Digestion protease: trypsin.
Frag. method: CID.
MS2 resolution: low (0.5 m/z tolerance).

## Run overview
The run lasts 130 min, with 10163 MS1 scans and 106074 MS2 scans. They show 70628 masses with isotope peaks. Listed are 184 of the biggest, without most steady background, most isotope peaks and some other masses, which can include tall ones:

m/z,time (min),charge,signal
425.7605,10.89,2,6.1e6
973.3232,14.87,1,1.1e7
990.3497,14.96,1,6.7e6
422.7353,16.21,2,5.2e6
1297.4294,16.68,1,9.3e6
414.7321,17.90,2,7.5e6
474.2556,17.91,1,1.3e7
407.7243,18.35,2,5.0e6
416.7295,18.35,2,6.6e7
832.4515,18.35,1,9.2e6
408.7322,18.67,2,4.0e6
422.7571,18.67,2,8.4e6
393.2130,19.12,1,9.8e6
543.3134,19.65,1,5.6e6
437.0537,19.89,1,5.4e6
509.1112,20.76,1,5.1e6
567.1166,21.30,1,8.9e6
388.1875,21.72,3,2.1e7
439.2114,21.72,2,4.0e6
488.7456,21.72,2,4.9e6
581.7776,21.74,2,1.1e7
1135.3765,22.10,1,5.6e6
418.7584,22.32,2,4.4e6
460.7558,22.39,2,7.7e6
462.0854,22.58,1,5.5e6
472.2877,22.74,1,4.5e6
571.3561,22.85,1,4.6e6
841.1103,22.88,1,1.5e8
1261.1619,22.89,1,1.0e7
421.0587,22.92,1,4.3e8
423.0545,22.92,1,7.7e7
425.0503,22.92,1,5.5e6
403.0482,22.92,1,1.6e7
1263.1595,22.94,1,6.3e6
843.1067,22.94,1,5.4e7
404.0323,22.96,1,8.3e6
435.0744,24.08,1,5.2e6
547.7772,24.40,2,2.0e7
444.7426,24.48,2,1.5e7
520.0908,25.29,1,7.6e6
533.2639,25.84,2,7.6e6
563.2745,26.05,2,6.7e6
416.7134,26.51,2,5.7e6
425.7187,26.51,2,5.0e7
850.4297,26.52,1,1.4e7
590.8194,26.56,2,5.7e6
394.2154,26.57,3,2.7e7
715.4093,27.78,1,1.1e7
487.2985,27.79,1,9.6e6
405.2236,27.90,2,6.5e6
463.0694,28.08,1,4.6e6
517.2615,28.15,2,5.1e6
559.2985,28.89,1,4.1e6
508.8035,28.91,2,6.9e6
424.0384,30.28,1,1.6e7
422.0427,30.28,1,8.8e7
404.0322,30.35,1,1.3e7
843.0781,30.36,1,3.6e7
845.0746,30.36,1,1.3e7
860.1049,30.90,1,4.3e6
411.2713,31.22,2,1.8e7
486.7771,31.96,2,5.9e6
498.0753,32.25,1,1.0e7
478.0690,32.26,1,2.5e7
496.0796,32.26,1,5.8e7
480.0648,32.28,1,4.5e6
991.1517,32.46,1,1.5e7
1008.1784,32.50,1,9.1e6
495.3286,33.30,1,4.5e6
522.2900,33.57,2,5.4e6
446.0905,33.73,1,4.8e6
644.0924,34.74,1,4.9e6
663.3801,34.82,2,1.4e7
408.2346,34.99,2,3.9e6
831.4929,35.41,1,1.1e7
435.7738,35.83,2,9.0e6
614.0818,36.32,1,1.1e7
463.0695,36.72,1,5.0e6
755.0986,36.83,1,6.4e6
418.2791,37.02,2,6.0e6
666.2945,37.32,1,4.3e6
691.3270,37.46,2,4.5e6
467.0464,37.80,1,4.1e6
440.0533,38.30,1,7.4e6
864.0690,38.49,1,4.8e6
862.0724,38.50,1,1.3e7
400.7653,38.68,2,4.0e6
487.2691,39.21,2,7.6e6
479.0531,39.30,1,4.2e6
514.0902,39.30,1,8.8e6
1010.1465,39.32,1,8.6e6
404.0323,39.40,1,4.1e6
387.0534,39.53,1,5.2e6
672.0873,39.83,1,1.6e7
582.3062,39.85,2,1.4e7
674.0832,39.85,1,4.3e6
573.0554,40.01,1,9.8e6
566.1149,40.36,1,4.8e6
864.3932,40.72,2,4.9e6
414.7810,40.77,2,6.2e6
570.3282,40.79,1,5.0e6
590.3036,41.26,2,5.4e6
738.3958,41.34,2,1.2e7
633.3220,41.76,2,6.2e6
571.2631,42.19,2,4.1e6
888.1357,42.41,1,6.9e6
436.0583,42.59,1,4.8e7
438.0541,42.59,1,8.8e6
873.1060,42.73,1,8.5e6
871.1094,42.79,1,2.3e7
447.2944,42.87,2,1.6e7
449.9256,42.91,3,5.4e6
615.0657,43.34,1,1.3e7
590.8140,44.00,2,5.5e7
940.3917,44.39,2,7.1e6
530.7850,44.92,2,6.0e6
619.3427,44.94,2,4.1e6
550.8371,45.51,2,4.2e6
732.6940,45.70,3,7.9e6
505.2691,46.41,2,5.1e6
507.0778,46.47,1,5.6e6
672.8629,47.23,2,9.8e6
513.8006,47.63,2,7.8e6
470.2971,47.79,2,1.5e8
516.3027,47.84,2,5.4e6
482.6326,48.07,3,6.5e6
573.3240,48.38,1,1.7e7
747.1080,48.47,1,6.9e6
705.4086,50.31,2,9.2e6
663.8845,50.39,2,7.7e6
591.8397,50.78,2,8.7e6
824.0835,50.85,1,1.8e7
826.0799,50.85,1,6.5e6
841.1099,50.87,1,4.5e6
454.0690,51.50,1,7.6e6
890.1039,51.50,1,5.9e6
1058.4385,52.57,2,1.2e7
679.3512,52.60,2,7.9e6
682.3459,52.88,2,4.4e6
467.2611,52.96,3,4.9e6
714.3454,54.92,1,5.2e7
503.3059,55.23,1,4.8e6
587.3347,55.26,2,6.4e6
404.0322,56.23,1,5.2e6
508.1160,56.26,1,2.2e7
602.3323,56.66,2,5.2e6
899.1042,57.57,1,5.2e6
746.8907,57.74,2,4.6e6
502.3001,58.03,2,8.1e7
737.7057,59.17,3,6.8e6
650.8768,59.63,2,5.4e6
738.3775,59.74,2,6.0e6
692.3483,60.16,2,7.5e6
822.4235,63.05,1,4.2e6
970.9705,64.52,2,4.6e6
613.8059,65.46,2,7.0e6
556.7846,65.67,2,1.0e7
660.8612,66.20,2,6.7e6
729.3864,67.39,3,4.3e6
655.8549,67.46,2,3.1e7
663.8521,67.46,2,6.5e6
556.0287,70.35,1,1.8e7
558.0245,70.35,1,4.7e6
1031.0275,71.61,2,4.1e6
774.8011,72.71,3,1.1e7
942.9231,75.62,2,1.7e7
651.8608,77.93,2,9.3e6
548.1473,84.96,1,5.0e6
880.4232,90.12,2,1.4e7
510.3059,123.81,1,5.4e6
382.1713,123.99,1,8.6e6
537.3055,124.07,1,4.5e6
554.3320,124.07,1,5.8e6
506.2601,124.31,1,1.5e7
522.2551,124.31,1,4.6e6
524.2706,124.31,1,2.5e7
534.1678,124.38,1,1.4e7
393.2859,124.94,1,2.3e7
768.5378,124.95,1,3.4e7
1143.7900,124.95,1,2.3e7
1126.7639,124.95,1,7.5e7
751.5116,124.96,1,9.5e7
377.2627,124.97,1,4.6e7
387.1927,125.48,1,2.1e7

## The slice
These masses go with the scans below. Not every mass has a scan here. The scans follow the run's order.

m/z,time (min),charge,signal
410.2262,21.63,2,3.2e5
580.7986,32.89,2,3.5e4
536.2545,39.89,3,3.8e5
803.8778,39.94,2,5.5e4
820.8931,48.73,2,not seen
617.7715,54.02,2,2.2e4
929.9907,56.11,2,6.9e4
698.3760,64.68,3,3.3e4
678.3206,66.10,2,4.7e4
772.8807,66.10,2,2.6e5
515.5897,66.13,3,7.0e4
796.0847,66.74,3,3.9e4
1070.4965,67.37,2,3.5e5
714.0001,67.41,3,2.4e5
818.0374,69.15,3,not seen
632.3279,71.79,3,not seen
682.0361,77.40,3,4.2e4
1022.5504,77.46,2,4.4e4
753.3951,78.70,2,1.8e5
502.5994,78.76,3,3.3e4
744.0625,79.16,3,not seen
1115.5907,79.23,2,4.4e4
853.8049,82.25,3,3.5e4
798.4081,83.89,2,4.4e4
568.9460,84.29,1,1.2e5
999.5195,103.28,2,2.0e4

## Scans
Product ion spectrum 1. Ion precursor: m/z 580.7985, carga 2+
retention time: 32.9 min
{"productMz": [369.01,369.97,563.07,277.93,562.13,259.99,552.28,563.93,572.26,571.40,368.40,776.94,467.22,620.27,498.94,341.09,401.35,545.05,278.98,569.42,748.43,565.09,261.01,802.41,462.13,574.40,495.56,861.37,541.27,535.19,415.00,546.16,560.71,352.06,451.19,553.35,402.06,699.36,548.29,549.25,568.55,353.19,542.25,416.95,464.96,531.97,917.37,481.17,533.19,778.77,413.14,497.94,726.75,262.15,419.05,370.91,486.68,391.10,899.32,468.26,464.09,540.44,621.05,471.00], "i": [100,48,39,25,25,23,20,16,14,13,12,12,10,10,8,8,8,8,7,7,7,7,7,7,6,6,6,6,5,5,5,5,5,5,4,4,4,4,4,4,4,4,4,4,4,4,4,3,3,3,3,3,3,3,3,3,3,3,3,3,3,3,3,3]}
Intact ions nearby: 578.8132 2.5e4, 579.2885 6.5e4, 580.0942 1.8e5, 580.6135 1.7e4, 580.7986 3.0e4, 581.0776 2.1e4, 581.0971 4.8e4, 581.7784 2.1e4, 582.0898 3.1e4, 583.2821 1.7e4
Fragment assignments:
391.10,y_3
413.14,b_4
462.13,y_4
541.27,b_5
552.28,y_10^2+
620.27,y_6
699.36,b_7
748.43,y_7
861.37,y_8
899.32,b_9
Best candidate: GIELQSAAESR
Confidence in the match: 0.45
Not ruled out: GLELQSAAESR (0.45)

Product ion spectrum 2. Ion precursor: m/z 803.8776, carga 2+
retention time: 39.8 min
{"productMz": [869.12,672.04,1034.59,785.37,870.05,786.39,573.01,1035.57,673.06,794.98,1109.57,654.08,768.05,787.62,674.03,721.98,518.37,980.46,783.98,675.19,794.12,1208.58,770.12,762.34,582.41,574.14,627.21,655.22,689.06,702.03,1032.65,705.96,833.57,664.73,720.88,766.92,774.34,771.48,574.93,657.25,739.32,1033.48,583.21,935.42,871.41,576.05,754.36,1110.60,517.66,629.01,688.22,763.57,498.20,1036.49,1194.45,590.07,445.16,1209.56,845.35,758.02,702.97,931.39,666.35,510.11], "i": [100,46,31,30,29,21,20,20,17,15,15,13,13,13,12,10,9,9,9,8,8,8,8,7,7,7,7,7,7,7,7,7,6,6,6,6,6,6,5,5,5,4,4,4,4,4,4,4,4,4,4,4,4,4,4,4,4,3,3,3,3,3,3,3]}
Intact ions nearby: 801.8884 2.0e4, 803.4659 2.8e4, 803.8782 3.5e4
Fragment assignments:
498.20,b_5
627.21,b_6
762.34,y_7
774.34,b_7
794.98,precursor-H2O^2+
845.35,b_8
980.46,y_9
1109.57,y_10
1110.60,y_10 iso1
1208.58,y_11
1209.56,y_11 iso1
Best candidate: GFGHVEFATAEDAQK
Confidence in the match: 0.99
Not ruled out: none in contention

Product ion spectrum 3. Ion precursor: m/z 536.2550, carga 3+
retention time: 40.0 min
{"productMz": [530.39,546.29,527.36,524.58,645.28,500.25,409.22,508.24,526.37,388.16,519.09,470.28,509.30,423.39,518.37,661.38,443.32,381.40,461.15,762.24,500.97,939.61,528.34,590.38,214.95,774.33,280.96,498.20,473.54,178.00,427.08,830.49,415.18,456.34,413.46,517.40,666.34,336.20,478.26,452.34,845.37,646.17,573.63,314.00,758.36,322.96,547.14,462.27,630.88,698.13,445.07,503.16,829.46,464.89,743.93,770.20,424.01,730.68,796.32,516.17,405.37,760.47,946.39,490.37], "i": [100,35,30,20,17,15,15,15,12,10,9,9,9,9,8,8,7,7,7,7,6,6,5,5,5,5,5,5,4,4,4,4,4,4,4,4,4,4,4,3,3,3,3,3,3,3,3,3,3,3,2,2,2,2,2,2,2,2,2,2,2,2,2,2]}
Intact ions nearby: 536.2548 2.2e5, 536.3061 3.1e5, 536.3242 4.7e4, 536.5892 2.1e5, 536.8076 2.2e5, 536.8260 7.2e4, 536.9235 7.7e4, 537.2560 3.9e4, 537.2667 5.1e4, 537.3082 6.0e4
Same neutral mass as scan 2, in a different charge state and at about the same time. Recurring here: scan 2's b_5, b_7, b_8 and y_7.
Fragment assignments:
388.16,b_7^2+
423.39,b_8^2+
461.15,y_4
470.28,a_5
498.20,b_5
500.25,b_10-H2O^2+
530.39,precursor-H2O^3+
546.29,y_10-H2O^2+
590.38,y_5
661.38,y_6
762.24,y_7
774.33,b_7
845.37,b_8
946.39,b_9
Best candidate: GFGHVEFATAEDAQK
Confidence in the match: 0.99
Not ruled out: none in contention

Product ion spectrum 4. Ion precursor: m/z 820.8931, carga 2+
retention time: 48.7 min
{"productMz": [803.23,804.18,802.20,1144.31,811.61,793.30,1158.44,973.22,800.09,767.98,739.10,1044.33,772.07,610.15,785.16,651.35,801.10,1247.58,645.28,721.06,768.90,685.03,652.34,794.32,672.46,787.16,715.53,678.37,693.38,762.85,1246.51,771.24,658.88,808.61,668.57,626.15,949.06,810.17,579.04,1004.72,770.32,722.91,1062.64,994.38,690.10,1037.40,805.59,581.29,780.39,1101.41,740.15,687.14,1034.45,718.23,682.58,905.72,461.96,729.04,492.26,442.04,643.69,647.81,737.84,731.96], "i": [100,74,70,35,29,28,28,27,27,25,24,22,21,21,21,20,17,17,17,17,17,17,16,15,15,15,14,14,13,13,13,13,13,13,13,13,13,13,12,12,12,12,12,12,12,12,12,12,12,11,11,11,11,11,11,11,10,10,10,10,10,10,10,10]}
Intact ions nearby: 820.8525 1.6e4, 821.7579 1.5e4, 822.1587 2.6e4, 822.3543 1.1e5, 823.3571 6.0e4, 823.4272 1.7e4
Fragment assignments:
492.26,y_4
678.37,y_6
693.38,y_12^2+
729.04,y_13^2+
1062.64,b_10
1101.41,y_9
1158.44,y_10
Best candidate: LAAVQGYEMVSTDEK
Confidence in the match: 0.90
Not ruled out: none in contention

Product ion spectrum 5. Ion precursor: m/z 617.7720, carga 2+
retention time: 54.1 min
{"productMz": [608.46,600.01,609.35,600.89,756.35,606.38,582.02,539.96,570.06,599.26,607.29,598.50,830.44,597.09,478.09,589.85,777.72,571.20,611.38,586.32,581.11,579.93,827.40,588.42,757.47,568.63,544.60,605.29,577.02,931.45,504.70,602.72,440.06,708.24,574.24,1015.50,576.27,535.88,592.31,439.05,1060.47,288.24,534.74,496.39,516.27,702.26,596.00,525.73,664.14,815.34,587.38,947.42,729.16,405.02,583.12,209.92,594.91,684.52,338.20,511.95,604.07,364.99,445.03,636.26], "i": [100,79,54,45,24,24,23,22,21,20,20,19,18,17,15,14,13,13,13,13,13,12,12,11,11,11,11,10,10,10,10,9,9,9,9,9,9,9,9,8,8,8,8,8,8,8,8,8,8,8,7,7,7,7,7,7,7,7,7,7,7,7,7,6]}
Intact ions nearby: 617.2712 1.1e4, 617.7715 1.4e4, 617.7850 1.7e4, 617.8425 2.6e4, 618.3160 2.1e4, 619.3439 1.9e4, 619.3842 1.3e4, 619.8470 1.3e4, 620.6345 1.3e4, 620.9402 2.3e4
Fragment assignments:
338.20,y_2
439.05,y_3
478.09,b_5
570.06,y_4
582.02,y_9^2+
608.46,precursor-H2O^2+
636.26,a_6
664.14,b_6
756.35,y_5
757.47,y_5 iso1
827.40,y_6
Best candidate: AGDYAWMTYR picked at isotope +1
Confidence in the match: 0.99
Not ruled out: none in contention

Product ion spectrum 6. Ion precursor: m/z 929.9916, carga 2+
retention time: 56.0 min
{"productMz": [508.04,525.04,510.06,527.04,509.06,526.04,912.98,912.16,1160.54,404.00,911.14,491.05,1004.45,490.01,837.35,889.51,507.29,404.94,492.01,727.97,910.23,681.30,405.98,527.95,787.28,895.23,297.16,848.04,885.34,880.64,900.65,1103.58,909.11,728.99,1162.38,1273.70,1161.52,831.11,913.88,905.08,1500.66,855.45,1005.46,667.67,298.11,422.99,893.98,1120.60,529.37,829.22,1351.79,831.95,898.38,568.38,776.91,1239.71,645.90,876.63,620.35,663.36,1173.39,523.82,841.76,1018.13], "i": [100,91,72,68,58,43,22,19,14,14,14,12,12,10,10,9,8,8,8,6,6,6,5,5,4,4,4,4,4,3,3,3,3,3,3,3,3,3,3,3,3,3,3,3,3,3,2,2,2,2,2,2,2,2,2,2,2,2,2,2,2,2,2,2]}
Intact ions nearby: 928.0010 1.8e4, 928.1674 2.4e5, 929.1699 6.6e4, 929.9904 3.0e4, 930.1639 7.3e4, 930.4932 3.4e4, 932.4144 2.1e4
Fragment assignments:
568.38,b_7-H2O
620.35,y_6
681.30,b_8-H2O
837.35,b_10-H2O
855.45,b_10
889.51,y_9
1004.45,y_10
1005.46,y_10 iso1
1103.58,y_11
1160.54,y_12
1161.52,y_12 iso1
1239.71,b_14
1273.70,y_13
Best candidate: ATVTAAALGVDPTAASSDIK
Confidence in the match: 0.90
Not ruled out: none in contention

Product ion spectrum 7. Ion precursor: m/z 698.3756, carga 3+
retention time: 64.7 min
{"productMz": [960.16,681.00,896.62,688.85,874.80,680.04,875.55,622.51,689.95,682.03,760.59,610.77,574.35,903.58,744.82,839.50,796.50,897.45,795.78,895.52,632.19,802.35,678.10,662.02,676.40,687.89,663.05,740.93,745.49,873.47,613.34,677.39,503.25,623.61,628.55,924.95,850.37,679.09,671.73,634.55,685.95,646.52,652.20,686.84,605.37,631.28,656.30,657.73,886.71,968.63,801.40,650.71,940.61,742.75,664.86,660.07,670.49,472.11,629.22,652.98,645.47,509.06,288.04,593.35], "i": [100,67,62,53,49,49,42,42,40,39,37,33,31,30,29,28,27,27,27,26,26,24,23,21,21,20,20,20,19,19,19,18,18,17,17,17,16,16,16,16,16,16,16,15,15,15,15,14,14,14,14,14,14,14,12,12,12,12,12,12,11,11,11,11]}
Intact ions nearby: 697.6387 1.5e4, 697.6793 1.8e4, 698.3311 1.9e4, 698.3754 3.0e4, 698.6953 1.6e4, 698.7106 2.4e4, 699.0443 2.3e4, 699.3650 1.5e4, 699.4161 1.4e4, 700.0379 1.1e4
Fragment assignments:
288.04,y_2 or y_5^2+
503.25,y_4
574.35,y_5
605.37,b_6
610.77,b_13^2+
646.52,b_14^2+
760.59,b_16^2+
801.40,y_16^2+
802.35,y_7
839.50,b_8 or b_18^2+
873.47,y_8
874.80,y_17^2+
896.62,b_9
897.45,b_9 iso1
903.58,b_19^2+
960.16,y_19^2+ or b_20^2+
Best candidate: SSAVFLPHGPGAVADIASQIR
Confidence in the match: 0.99
Not ruled out: none in contention

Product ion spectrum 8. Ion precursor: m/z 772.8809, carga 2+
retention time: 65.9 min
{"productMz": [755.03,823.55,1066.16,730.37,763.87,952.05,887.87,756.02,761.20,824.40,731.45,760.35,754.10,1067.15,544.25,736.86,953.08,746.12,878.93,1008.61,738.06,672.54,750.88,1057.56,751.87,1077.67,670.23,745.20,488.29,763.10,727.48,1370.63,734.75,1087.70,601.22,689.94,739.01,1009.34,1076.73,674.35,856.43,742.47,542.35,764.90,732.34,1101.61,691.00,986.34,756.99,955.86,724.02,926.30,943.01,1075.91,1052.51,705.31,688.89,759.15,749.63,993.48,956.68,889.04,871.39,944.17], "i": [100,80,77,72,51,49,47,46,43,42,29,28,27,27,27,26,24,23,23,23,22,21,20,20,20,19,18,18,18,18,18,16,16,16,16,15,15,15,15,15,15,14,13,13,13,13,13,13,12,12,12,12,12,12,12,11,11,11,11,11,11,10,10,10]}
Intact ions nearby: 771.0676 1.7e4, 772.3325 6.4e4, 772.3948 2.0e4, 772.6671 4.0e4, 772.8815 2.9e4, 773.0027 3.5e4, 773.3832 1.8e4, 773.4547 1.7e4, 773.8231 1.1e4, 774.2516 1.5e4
Fragment assignments:
488.29,y_4
542.35,b_5-NH3
544.25,y_10^2+
601.22,y_5
672.54,y_6
674.35,b_6
745.20,b_7
763.87,precursor-H2O^2+
856.43,b_8-NH3
871.39,y_8
926.30,b_9-H2O
986.34,y_9
1057.56,b_10
1087.70,y_10
1370.63,b_13
Best candidate: DDLNTDAQALEALR
Confidence in the match: 0.99
Not ruled out: none in contention

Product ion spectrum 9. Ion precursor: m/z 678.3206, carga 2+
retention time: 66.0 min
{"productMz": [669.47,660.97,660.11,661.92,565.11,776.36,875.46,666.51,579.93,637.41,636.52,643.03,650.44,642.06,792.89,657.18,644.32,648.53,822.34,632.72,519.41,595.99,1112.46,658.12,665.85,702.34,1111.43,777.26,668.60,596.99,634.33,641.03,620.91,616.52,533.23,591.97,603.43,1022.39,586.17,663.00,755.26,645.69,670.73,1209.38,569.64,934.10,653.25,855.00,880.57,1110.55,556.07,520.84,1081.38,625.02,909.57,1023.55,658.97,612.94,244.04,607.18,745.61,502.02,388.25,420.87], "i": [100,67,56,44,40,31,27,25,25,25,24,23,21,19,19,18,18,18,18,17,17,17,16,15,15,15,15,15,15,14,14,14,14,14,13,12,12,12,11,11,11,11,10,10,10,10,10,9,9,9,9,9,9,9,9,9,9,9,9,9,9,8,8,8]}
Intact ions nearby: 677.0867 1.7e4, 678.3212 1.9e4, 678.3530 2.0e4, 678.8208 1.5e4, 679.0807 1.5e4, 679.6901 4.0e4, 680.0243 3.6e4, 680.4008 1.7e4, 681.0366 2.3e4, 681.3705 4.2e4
Fragment assignments:
388.25,y_3
519.41,y_4
612.94,y_10^2+
648.53,y_5
669.47,precursor-H2O^2+
776.36,y_6
777.26,y_6 iso1
875.46,y_7
1022.39,y_8
1023.55,y_8 iso1
1081.38,b_9
1209.38,b_10
Best candidate: MDSFVQEMLQK
Confidence in the match: 0.99
Not ruled out: none in contention

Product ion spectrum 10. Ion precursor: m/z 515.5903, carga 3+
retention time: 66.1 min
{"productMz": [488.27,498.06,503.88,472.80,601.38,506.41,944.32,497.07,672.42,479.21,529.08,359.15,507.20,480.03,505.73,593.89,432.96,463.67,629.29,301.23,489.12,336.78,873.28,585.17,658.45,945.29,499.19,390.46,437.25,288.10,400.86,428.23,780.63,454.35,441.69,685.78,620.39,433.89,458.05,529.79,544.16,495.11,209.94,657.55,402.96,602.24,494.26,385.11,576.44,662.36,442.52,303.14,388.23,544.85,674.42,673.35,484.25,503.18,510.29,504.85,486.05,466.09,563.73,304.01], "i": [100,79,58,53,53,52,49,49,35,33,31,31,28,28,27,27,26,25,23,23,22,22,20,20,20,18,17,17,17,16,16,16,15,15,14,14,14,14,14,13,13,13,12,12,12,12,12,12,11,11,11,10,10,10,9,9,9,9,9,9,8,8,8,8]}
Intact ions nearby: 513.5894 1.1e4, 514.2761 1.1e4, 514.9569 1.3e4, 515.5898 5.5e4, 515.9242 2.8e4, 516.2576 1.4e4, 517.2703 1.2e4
The same neutral mass as scan 8, in a different charge state and at about the same time. Shared peaks include scan 8's y_4, y_6 and y_10^2+.
Fragment assignments:
288.10,y_2
336.78,y_6^2+
359.15,y_3
400.86,y_7^2+
437.25,b_8^2+
472.80,b_9^2+
488.27,y_4
489.12,y_4 iso1
494.26,y_9^2+
529.08,b_10^2+
544.16,y_10^2+
593.89,b_11^2+
601.38,y_5 or y_11^2+
620.39,b_12-H2O^2+
629.29,b_12^2+
672.42,y_6
673.35,y_6 iso1
685.78,b_13^2+
873.28,b_8
944.32,b_9
945.29,b_9 iso1
Best candidate: DDLNTDAQALEALR
Confidence in the match: 0.99
Not ruled out: none in contention

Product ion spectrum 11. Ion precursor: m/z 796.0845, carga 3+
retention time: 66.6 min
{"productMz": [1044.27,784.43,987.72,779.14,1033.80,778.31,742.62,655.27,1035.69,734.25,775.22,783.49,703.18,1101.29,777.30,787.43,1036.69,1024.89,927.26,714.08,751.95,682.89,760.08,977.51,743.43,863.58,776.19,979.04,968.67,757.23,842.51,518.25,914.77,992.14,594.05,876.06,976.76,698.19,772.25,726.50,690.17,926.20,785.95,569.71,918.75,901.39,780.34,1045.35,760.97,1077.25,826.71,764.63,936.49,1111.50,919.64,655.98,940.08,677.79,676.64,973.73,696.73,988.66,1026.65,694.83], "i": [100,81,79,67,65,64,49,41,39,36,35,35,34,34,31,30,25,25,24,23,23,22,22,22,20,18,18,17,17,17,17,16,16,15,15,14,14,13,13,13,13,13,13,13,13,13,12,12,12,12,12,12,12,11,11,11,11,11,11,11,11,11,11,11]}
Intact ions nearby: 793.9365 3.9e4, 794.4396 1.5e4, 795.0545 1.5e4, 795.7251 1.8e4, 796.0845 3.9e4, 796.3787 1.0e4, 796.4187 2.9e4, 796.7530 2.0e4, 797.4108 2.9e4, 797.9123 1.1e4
Fragment assignments:
677.79,b_13^2+
698.19,y_14^2+
703.18,y_7
734.25,y_21^3+
842.51,b_16^2+
863.58,y_17^2+
987.72,y_19^2+
1033.80,b_20^2+
1044.27,y_20^2+
1077.25,b_21^2+
Best candidate: DAIIFTHPPAGSFNNTGLVISSK
Confidence in the match: 0.99
Not ruled out: none in contention

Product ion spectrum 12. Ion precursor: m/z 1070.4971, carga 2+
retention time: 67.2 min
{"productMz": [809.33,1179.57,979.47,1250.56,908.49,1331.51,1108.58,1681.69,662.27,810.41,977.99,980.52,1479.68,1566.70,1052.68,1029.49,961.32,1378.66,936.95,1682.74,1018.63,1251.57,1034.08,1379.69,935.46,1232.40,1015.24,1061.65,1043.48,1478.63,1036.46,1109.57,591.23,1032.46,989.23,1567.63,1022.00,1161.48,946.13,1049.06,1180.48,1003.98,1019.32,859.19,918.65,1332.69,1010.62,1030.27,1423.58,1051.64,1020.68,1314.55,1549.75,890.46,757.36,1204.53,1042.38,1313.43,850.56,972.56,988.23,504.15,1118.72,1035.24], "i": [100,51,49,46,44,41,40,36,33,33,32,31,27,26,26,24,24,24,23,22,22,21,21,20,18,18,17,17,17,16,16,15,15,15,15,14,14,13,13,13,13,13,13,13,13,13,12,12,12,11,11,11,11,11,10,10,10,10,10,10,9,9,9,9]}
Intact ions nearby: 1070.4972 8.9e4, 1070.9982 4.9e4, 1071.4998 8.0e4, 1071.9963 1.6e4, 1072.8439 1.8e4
Fragment assignments:
504.15,y_4
591.23,y_5
662.27,y_6
809.33,y_7
810.41,y_7 iso1
890.46,b_8 or y_8-H2O
908.49,y_8
961.32,b_9
977.99,y_18^2+
979.47,y_9
980.52,y_9 iso1
1032.46,b_10
1061.65,precursor-H2O^2+
1108.58,y_10
1109.57,y_10 iso1
1161.48,b_11 or y_11-H2O
1179.57,y_11
1180.48,y_11 iso1
1232.40,b_12
1250.56,y_12
1251.57,y_12 iso1
1313.43,b_13-H2O
1314.55,b_13-NH3
1331.51,b_13
1332.69,b_13 iso1
1378.66,y_13
1379.69,y_13 iso1
1478.63,b_14
1479.68,y_14
1549.75,b_15 or y_15-NH3
1566.70,y_15
1567.63,y_15 iso1
1681.69,y_16
1682.74,y_16 iso1
Best candidate: ANC[+57.0215]IDSTQAAEAVFASEVEK
Confidence in the match: 0.99
Not ruled out: none in contention

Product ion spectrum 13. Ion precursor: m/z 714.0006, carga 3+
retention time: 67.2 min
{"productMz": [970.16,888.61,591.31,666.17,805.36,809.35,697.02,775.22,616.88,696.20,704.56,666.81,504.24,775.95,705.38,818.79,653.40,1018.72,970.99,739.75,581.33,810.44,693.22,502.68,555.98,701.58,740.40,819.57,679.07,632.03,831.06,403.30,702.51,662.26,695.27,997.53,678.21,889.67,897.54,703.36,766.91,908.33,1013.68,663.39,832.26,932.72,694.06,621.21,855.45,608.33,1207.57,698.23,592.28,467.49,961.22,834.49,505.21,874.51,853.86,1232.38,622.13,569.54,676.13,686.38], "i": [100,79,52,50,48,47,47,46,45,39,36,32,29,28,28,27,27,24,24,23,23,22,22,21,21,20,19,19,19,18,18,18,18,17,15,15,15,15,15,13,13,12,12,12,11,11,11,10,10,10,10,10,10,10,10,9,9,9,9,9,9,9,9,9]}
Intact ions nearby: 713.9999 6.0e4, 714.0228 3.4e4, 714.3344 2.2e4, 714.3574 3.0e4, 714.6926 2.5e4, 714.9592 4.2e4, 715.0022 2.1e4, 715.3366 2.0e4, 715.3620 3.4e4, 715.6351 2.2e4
The same neutral mass as scan 12, in a different charge state and at about the same time. Shared peaks include scan 12's b_12, y_4, y_5, y_6, y_7 and y_8.
Fragment assignments:
504.24,y_4
505.21,y_4 iso1
581.33,b_11^2+ or y_11-H2O^2+
591.31,y_5
592.28,y_5 iso1
616.88,b_12^2+
662.26,y_6
666.17,b_13^2+
739.75,b_14^2+
775.22,b_15^2+
809.35,y_7
810.44,y_7 iso1
818.79,b_16^2+
908.33,y_8
997.53,b_19^2+
1232.38,b_12
Best candidate: ANC[+57.0215]IDSTQAAEAVFASEVEK
Confidence in the match: 0.90
Not ruled out: none in contention

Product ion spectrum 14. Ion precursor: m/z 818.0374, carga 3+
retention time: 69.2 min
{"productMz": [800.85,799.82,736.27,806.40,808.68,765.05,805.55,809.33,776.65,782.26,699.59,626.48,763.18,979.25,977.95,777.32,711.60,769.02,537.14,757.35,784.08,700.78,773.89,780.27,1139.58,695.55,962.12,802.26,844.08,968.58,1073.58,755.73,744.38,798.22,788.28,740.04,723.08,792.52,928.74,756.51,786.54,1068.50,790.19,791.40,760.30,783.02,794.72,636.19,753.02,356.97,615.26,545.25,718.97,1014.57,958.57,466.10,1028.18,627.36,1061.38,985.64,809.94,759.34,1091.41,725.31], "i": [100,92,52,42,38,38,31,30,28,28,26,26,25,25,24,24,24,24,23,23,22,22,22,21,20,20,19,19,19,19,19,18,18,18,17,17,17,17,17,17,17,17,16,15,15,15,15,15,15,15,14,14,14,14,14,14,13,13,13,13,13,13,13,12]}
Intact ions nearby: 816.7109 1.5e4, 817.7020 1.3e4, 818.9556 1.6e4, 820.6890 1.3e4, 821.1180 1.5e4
Fragment assignments:
466.10,y_3
537.14,y_4
636.19,y_5
736.27,b_13^2+
765.05,y_6
844.08,b_15^2+
977.95,y_17^2+
1068.50,y_9
Best candidate: SFYVEC[+57.0215]PAVQAMSDTEVAQYR picked at isotope +1
Confidence in the match: 0.65
Not ruled out: anything else (0.35)

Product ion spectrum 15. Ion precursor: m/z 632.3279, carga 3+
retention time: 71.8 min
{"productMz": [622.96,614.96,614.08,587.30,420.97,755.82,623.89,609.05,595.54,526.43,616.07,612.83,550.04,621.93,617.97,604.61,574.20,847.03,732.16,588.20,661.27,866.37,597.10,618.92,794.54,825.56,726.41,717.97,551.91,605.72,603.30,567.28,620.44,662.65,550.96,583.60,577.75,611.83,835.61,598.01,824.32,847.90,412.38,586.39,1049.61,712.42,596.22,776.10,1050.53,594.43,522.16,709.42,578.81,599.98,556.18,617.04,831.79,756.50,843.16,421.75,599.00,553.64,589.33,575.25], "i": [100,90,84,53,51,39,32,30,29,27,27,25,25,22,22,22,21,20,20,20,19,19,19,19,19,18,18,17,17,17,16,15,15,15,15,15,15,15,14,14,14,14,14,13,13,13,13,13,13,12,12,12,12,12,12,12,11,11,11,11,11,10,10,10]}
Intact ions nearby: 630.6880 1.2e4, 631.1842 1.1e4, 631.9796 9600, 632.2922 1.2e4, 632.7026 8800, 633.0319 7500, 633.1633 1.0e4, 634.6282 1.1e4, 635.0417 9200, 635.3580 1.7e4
Fragment assignments:
574.20,y_5
575.25,y_5 iso1
614.96,b_5
616.07,b_5 iso1
617.97,b_10^2+
661.27,y_6 or b_11^2+
717.97,b_12^2+
824.32,y_7
843.16,b_7
Best candidate: DREITLDDLYSLNLSK
Confidence in the match: 0.85
Not ruled out: anything else (0.15)

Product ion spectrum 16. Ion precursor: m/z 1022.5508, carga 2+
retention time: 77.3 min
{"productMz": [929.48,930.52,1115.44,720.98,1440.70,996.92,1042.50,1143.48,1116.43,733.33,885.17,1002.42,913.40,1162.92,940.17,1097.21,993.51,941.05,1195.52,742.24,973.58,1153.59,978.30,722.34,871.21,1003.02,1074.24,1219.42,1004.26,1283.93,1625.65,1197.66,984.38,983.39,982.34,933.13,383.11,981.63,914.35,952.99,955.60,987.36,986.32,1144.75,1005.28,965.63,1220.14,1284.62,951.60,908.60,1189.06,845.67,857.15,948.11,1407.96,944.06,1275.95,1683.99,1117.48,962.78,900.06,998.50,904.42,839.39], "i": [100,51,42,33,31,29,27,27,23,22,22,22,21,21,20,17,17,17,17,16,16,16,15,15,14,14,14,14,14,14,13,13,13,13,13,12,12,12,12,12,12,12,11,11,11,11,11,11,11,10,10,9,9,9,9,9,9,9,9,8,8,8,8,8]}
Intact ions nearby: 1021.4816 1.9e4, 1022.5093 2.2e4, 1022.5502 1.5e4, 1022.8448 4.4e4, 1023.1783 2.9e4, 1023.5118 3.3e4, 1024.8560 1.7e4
Fragment assignments:
733.33,y_7
929.48,y_9
930.52,y_9 iso1
984.38,b_9-H2O
1002.42,b_9
1042.50,y_10
1115.44,b_10
1116.43,b_10 iso1
Best candidate: EFPVTEDALLPVGTTISVR
Confidence in the match: 0.60
Not ruled out: anything else (0.40)

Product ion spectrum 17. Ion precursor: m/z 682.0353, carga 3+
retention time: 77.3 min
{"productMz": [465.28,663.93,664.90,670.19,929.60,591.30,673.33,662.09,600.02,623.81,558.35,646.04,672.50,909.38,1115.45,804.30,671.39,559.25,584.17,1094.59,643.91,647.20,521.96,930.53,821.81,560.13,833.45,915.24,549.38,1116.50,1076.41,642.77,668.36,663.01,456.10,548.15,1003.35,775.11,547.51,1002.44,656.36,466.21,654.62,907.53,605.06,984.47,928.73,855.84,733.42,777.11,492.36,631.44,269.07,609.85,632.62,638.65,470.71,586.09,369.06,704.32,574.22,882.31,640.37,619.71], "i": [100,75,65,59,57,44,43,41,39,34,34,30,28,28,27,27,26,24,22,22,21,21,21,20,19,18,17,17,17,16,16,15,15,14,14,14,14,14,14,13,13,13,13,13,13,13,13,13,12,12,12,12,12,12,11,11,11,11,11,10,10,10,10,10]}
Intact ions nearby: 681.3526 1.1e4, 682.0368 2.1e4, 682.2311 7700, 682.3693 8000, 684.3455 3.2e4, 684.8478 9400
Fragment assignments:
465.28,y_9^2+
521.96,y_10^2+
558.35,b_10^2+
574.22,b_5
656.36,b_12^2+
733.42,y_7
929.60,y_9
930.53,y_9 iso1
1002.44,b_9
1115.45,b_10
1116.50,b_10 iso1
Best candidate: EFPVTEDALLPVGTTISVR
Confidence in the match: 0.90
Not ruled out: none in contention

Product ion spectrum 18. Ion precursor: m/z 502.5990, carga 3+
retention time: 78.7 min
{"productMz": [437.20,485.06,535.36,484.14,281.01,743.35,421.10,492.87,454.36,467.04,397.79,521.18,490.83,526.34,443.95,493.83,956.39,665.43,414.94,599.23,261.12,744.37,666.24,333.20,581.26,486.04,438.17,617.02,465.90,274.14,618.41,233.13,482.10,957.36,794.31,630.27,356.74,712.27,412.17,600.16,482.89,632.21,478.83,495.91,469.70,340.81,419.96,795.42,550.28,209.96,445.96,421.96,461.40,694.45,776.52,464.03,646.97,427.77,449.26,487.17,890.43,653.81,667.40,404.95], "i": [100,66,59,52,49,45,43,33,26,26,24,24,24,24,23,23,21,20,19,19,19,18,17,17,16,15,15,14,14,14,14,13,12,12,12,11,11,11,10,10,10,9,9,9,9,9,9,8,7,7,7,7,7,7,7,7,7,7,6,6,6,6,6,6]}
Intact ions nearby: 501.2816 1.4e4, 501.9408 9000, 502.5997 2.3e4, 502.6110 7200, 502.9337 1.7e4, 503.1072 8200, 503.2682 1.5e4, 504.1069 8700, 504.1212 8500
Fragment assignments:
274.14,y_2
333.20,y_5^2+
356.74,b_6^2+
397.79,y_6^2+
412.17,b_7-H2O^2+
421.10,b_7^2+
437.20,y_3
438.17,y_3 iso1
454.36,y_7^2+
469.70,b_8-H2O^2+
478.83,b_8^2+
526.34,b_9-H2O^2+
535.36,b_9^2+
550.28,y_4
581.26,b_5-H2O
599.23,b_5
617.02,b_10^2+
632.21,y_10^2+
665.43,y_5
694.45,b_6-H2O
712.27,b_6
794.31,y_6
795.42,y_6 iso1
890.43,y_7-NH3
956.39,b_8
957.36,b_8 iso1
Best candidate: EIQDILEDIYVR
Confidence in the match: 0.99
Not ruled out: none in contention

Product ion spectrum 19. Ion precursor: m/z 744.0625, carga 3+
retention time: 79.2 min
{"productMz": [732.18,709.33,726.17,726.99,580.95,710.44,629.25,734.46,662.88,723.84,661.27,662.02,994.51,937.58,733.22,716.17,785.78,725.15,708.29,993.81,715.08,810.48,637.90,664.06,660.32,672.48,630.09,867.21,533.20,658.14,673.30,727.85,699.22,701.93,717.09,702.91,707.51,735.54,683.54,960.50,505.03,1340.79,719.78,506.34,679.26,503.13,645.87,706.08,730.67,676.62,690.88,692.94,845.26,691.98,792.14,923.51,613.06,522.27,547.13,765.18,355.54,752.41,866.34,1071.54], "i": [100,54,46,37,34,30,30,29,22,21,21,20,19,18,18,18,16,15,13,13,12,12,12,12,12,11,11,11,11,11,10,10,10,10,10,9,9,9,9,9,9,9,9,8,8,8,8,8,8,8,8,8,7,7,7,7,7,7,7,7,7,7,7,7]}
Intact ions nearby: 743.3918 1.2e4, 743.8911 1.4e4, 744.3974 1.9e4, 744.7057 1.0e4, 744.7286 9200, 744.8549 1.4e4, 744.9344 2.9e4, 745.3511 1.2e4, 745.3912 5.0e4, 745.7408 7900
Fragment assignments:
533.20,b_6
660.32,b_13^2+
661.27,b_7
709.33,y_7
710.44,y_7 iso1
732.18,b_8
733.22,b_8 iso1
752.41,b_15-H2O^2+
785.78,y_15^2+
810.48,y_8
845.26,b_17^2+
937.58,b_19^2+
993.81,b_20^2+
1071.54,b_11
Best candidate: GFADAAQAPELFTTTPALAIPK
Confidence in the match: 0.90
Not ruled out: none in contention

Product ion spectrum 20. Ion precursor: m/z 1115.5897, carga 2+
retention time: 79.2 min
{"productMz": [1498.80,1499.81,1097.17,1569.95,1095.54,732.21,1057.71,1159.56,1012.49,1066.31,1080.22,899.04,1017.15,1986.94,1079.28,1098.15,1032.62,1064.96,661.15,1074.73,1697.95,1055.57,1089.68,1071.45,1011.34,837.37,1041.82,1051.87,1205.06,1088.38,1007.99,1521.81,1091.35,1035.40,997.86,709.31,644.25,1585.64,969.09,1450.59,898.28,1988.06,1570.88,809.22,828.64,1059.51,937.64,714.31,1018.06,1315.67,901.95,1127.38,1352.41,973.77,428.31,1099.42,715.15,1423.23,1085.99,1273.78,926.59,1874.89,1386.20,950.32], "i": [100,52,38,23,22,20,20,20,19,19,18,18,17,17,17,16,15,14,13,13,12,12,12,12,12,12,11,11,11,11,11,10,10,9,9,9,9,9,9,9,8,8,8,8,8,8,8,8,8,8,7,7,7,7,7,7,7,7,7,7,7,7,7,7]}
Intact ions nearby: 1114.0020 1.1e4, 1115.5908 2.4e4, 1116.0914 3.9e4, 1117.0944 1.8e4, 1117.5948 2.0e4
Same neutral mass as scan 19, in a different charge state and at about the same time. Recurring here: scan 19's b_7, b_8, b_11 and y_7.
Fragment assignments:
428.31,y_4
644.25,b_7-NH3
661.15,b_7
709.31,y_7
714.31,b_8-H2O
732.21,b_8
969.09,y_19-H2O^2+
1012.49,y_10
1071.45,b_11
1159.56,y_11
1498.80,y_14
1499.81,y_14 iso1
1569.95,y_15
1570.88,y_15 iso1
1697.95,y_16
1986.94,b_20
1988.06,b_20 iso1
Best candidate: GFADAAQAPELFTTTPALAIPK
Confidence in the match: 0.90
Not ruled out: none in contention

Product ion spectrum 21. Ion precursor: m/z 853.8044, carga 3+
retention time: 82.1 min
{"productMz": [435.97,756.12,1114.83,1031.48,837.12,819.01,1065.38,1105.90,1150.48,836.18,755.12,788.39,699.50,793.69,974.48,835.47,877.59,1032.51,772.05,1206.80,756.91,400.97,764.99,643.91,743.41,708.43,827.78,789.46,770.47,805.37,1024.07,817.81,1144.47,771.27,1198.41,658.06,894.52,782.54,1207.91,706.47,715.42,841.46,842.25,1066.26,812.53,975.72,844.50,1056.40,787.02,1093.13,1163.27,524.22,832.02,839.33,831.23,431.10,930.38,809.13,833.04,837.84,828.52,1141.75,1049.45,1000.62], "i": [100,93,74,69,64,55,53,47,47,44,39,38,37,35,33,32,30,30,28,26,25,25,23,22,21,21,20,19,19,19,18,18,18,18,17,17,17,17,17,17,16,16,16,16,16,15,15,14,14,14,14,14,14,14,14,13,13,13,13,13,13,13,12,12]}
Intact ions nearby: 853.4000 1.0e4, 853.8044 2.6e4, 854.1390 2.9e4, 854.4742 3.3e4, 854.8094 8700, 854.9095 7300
Fragment assignments:
431.10,y_4
524.22,b_5-H2O
658.06,b_12^2+
699.50,b_13-H2O^2+
708.43,b_13^2+
756.12,b_14-H2O^2+
764.99,b_14^2+
770.47,y_7-H2O
788.39,y_7
789.46,y_7 iso1
793.69,b_15^2+
837.12,b_16^2+
877.59,b_17-H2O^2+
974.48,y_9
1031.48,y_10
1032.51,y_10 iso1
1065.38,b_20^2+
1114.83,b_21^2+
1144.47,y_11
1150.48,b_22^2+
Best candidate: IADELLVHPVQVTIGSVDELVANK
Confidence in the match: 0.90
Not ruled out: none in contention

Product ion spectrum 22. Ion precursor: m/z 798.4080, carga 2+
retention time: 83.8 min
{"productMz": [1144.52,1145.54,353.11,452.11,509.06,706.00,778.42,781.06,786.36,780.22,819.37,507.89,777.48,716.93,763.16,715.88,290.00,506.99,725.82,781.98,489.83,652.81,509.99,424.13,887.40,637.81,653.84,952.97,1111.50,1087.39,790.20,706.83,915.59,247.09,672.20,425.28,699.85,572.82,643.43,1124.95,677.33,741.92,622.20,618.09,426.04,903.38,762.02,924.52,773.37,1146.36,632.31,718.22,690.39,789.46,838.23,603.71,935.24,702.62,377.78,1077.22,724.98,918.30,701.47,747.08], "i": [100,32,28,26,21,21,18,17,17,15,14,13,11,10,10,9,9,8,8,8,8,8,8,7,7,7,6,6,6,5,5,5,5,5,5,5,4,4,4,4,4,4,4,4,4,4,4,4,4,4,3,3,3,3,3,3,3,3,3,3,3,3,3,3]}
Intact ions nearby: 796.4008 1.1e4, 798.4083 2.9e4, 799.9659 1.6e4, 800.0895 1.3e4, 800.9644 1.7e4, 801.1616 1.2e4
Fragment assignments:
353.11,b_3
424.13,a_4
452.11,b_4
509.06,y_4
509.99,y_4 iso1
672.20,y_5
777.48,b_7
819.37,y_6
918.30,y_7
924.52,b_8
1087.39,b_9
1144.52,y_9
1145.54,y_9 iso1
Best candidate: [-17.0265]-QIQVPEVFYYAQK
Confidence in the match: 0.99
Not ruled out: none in contention

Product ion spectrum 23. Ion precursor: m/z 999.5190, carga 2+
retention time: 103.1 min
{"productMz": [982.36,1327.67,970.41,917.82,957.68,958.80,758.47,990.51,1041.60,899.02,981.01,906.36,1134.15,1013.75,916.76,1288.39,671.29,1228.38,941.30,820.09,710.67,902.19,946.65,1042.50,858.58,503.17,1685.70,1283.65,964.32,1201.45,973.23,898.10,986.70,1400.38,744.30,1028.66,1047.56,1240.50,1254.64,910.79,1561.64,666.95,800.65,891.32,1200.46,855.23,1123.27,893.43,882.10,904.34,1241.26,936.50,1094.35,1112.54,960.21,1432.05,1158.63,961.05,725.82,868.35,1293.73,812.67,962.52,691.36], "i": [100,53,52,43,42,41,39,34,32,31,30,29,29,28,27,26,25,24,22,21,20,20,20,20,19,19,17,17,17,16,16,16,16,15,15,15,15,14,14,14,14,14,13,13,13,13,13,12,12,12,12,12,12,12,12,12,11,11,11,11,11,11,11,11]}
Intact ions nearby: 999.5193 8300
Fragment assignments:
503.17,b_4
671.29,y_6
744.30,b_6
758.47,y_7
868.35,y_8-H2O
957.68,y_9
970.41,b_8
990.51,precursor-H2O^2+
1028.66,y_10
1041.60,b_9
1042.50,b_9 iso1
1112.54,b_10
1240.50,b_11
1254.64,y_12
1327.67,b_12
Best candidate: [+42.0106]-MDITQILLAAQSPDGNLR
Confidence in the match: 0.90
Not ruled out: none in contention

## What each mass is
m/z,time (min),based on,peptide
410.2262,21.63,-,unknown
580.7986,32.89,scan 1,GIELQSAAESR (I or L uncertain)
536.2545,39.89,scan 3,GFGHVEFATAEDAQK
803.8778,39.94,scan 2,GFGHVEFATAEDAQK
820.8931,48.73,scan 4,LAAVQGYEMVSTDEK
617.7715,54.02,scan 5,AGDYAWMTYR picked at isotope +1
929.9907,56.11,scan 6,ATVTAAALGVDPTAASSDIK
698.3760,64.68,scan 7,SSAVFLPHGPGAVADIASQIR
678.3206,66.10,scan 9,MDSFVQEMLQK
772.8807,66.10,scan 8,DDLNTDAQALEALR
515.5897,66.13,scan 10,DDLNTDAQALEALR
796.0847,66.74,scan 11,DAIIFTHPPAGSFNNTGLVISSK
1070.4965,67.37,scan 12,ANC[+57.0215]IDSTQAAEAVFASEVEK
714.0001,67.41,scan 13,ANC[+57.0215]IDSTQAAEAVFASEVEK
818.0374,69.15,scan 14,SFYVEC[+57.0215]PAVQAMSDTEVAQYR picked at isotope +1 (uncertain)
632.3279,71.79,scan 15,DREITLDDLYSLNLSK
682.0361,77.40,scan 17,EFPVTEDALLPVGTTISVR
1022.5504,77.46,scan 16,EFPVTEDALLPVGTTISVR (uncertain)
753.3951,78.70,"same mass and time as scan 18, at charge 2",EIQDILEDIYVR
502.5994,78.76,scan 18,EIQDILEDIYVR
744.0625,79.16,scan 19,GFADAAQAPELFTTTPALAIPK
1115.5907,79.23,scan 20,GFADAAQAPELFTTTPALAIPK
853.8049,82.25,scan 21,IADELLVHPVQVTIGSVDELVANK
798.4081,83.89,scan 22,[-17.0265]-QIQVPEVFYYAQK
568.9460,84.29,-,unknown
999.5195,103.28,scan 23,[+42.0106]-MDITQILLAAQSPDGNLR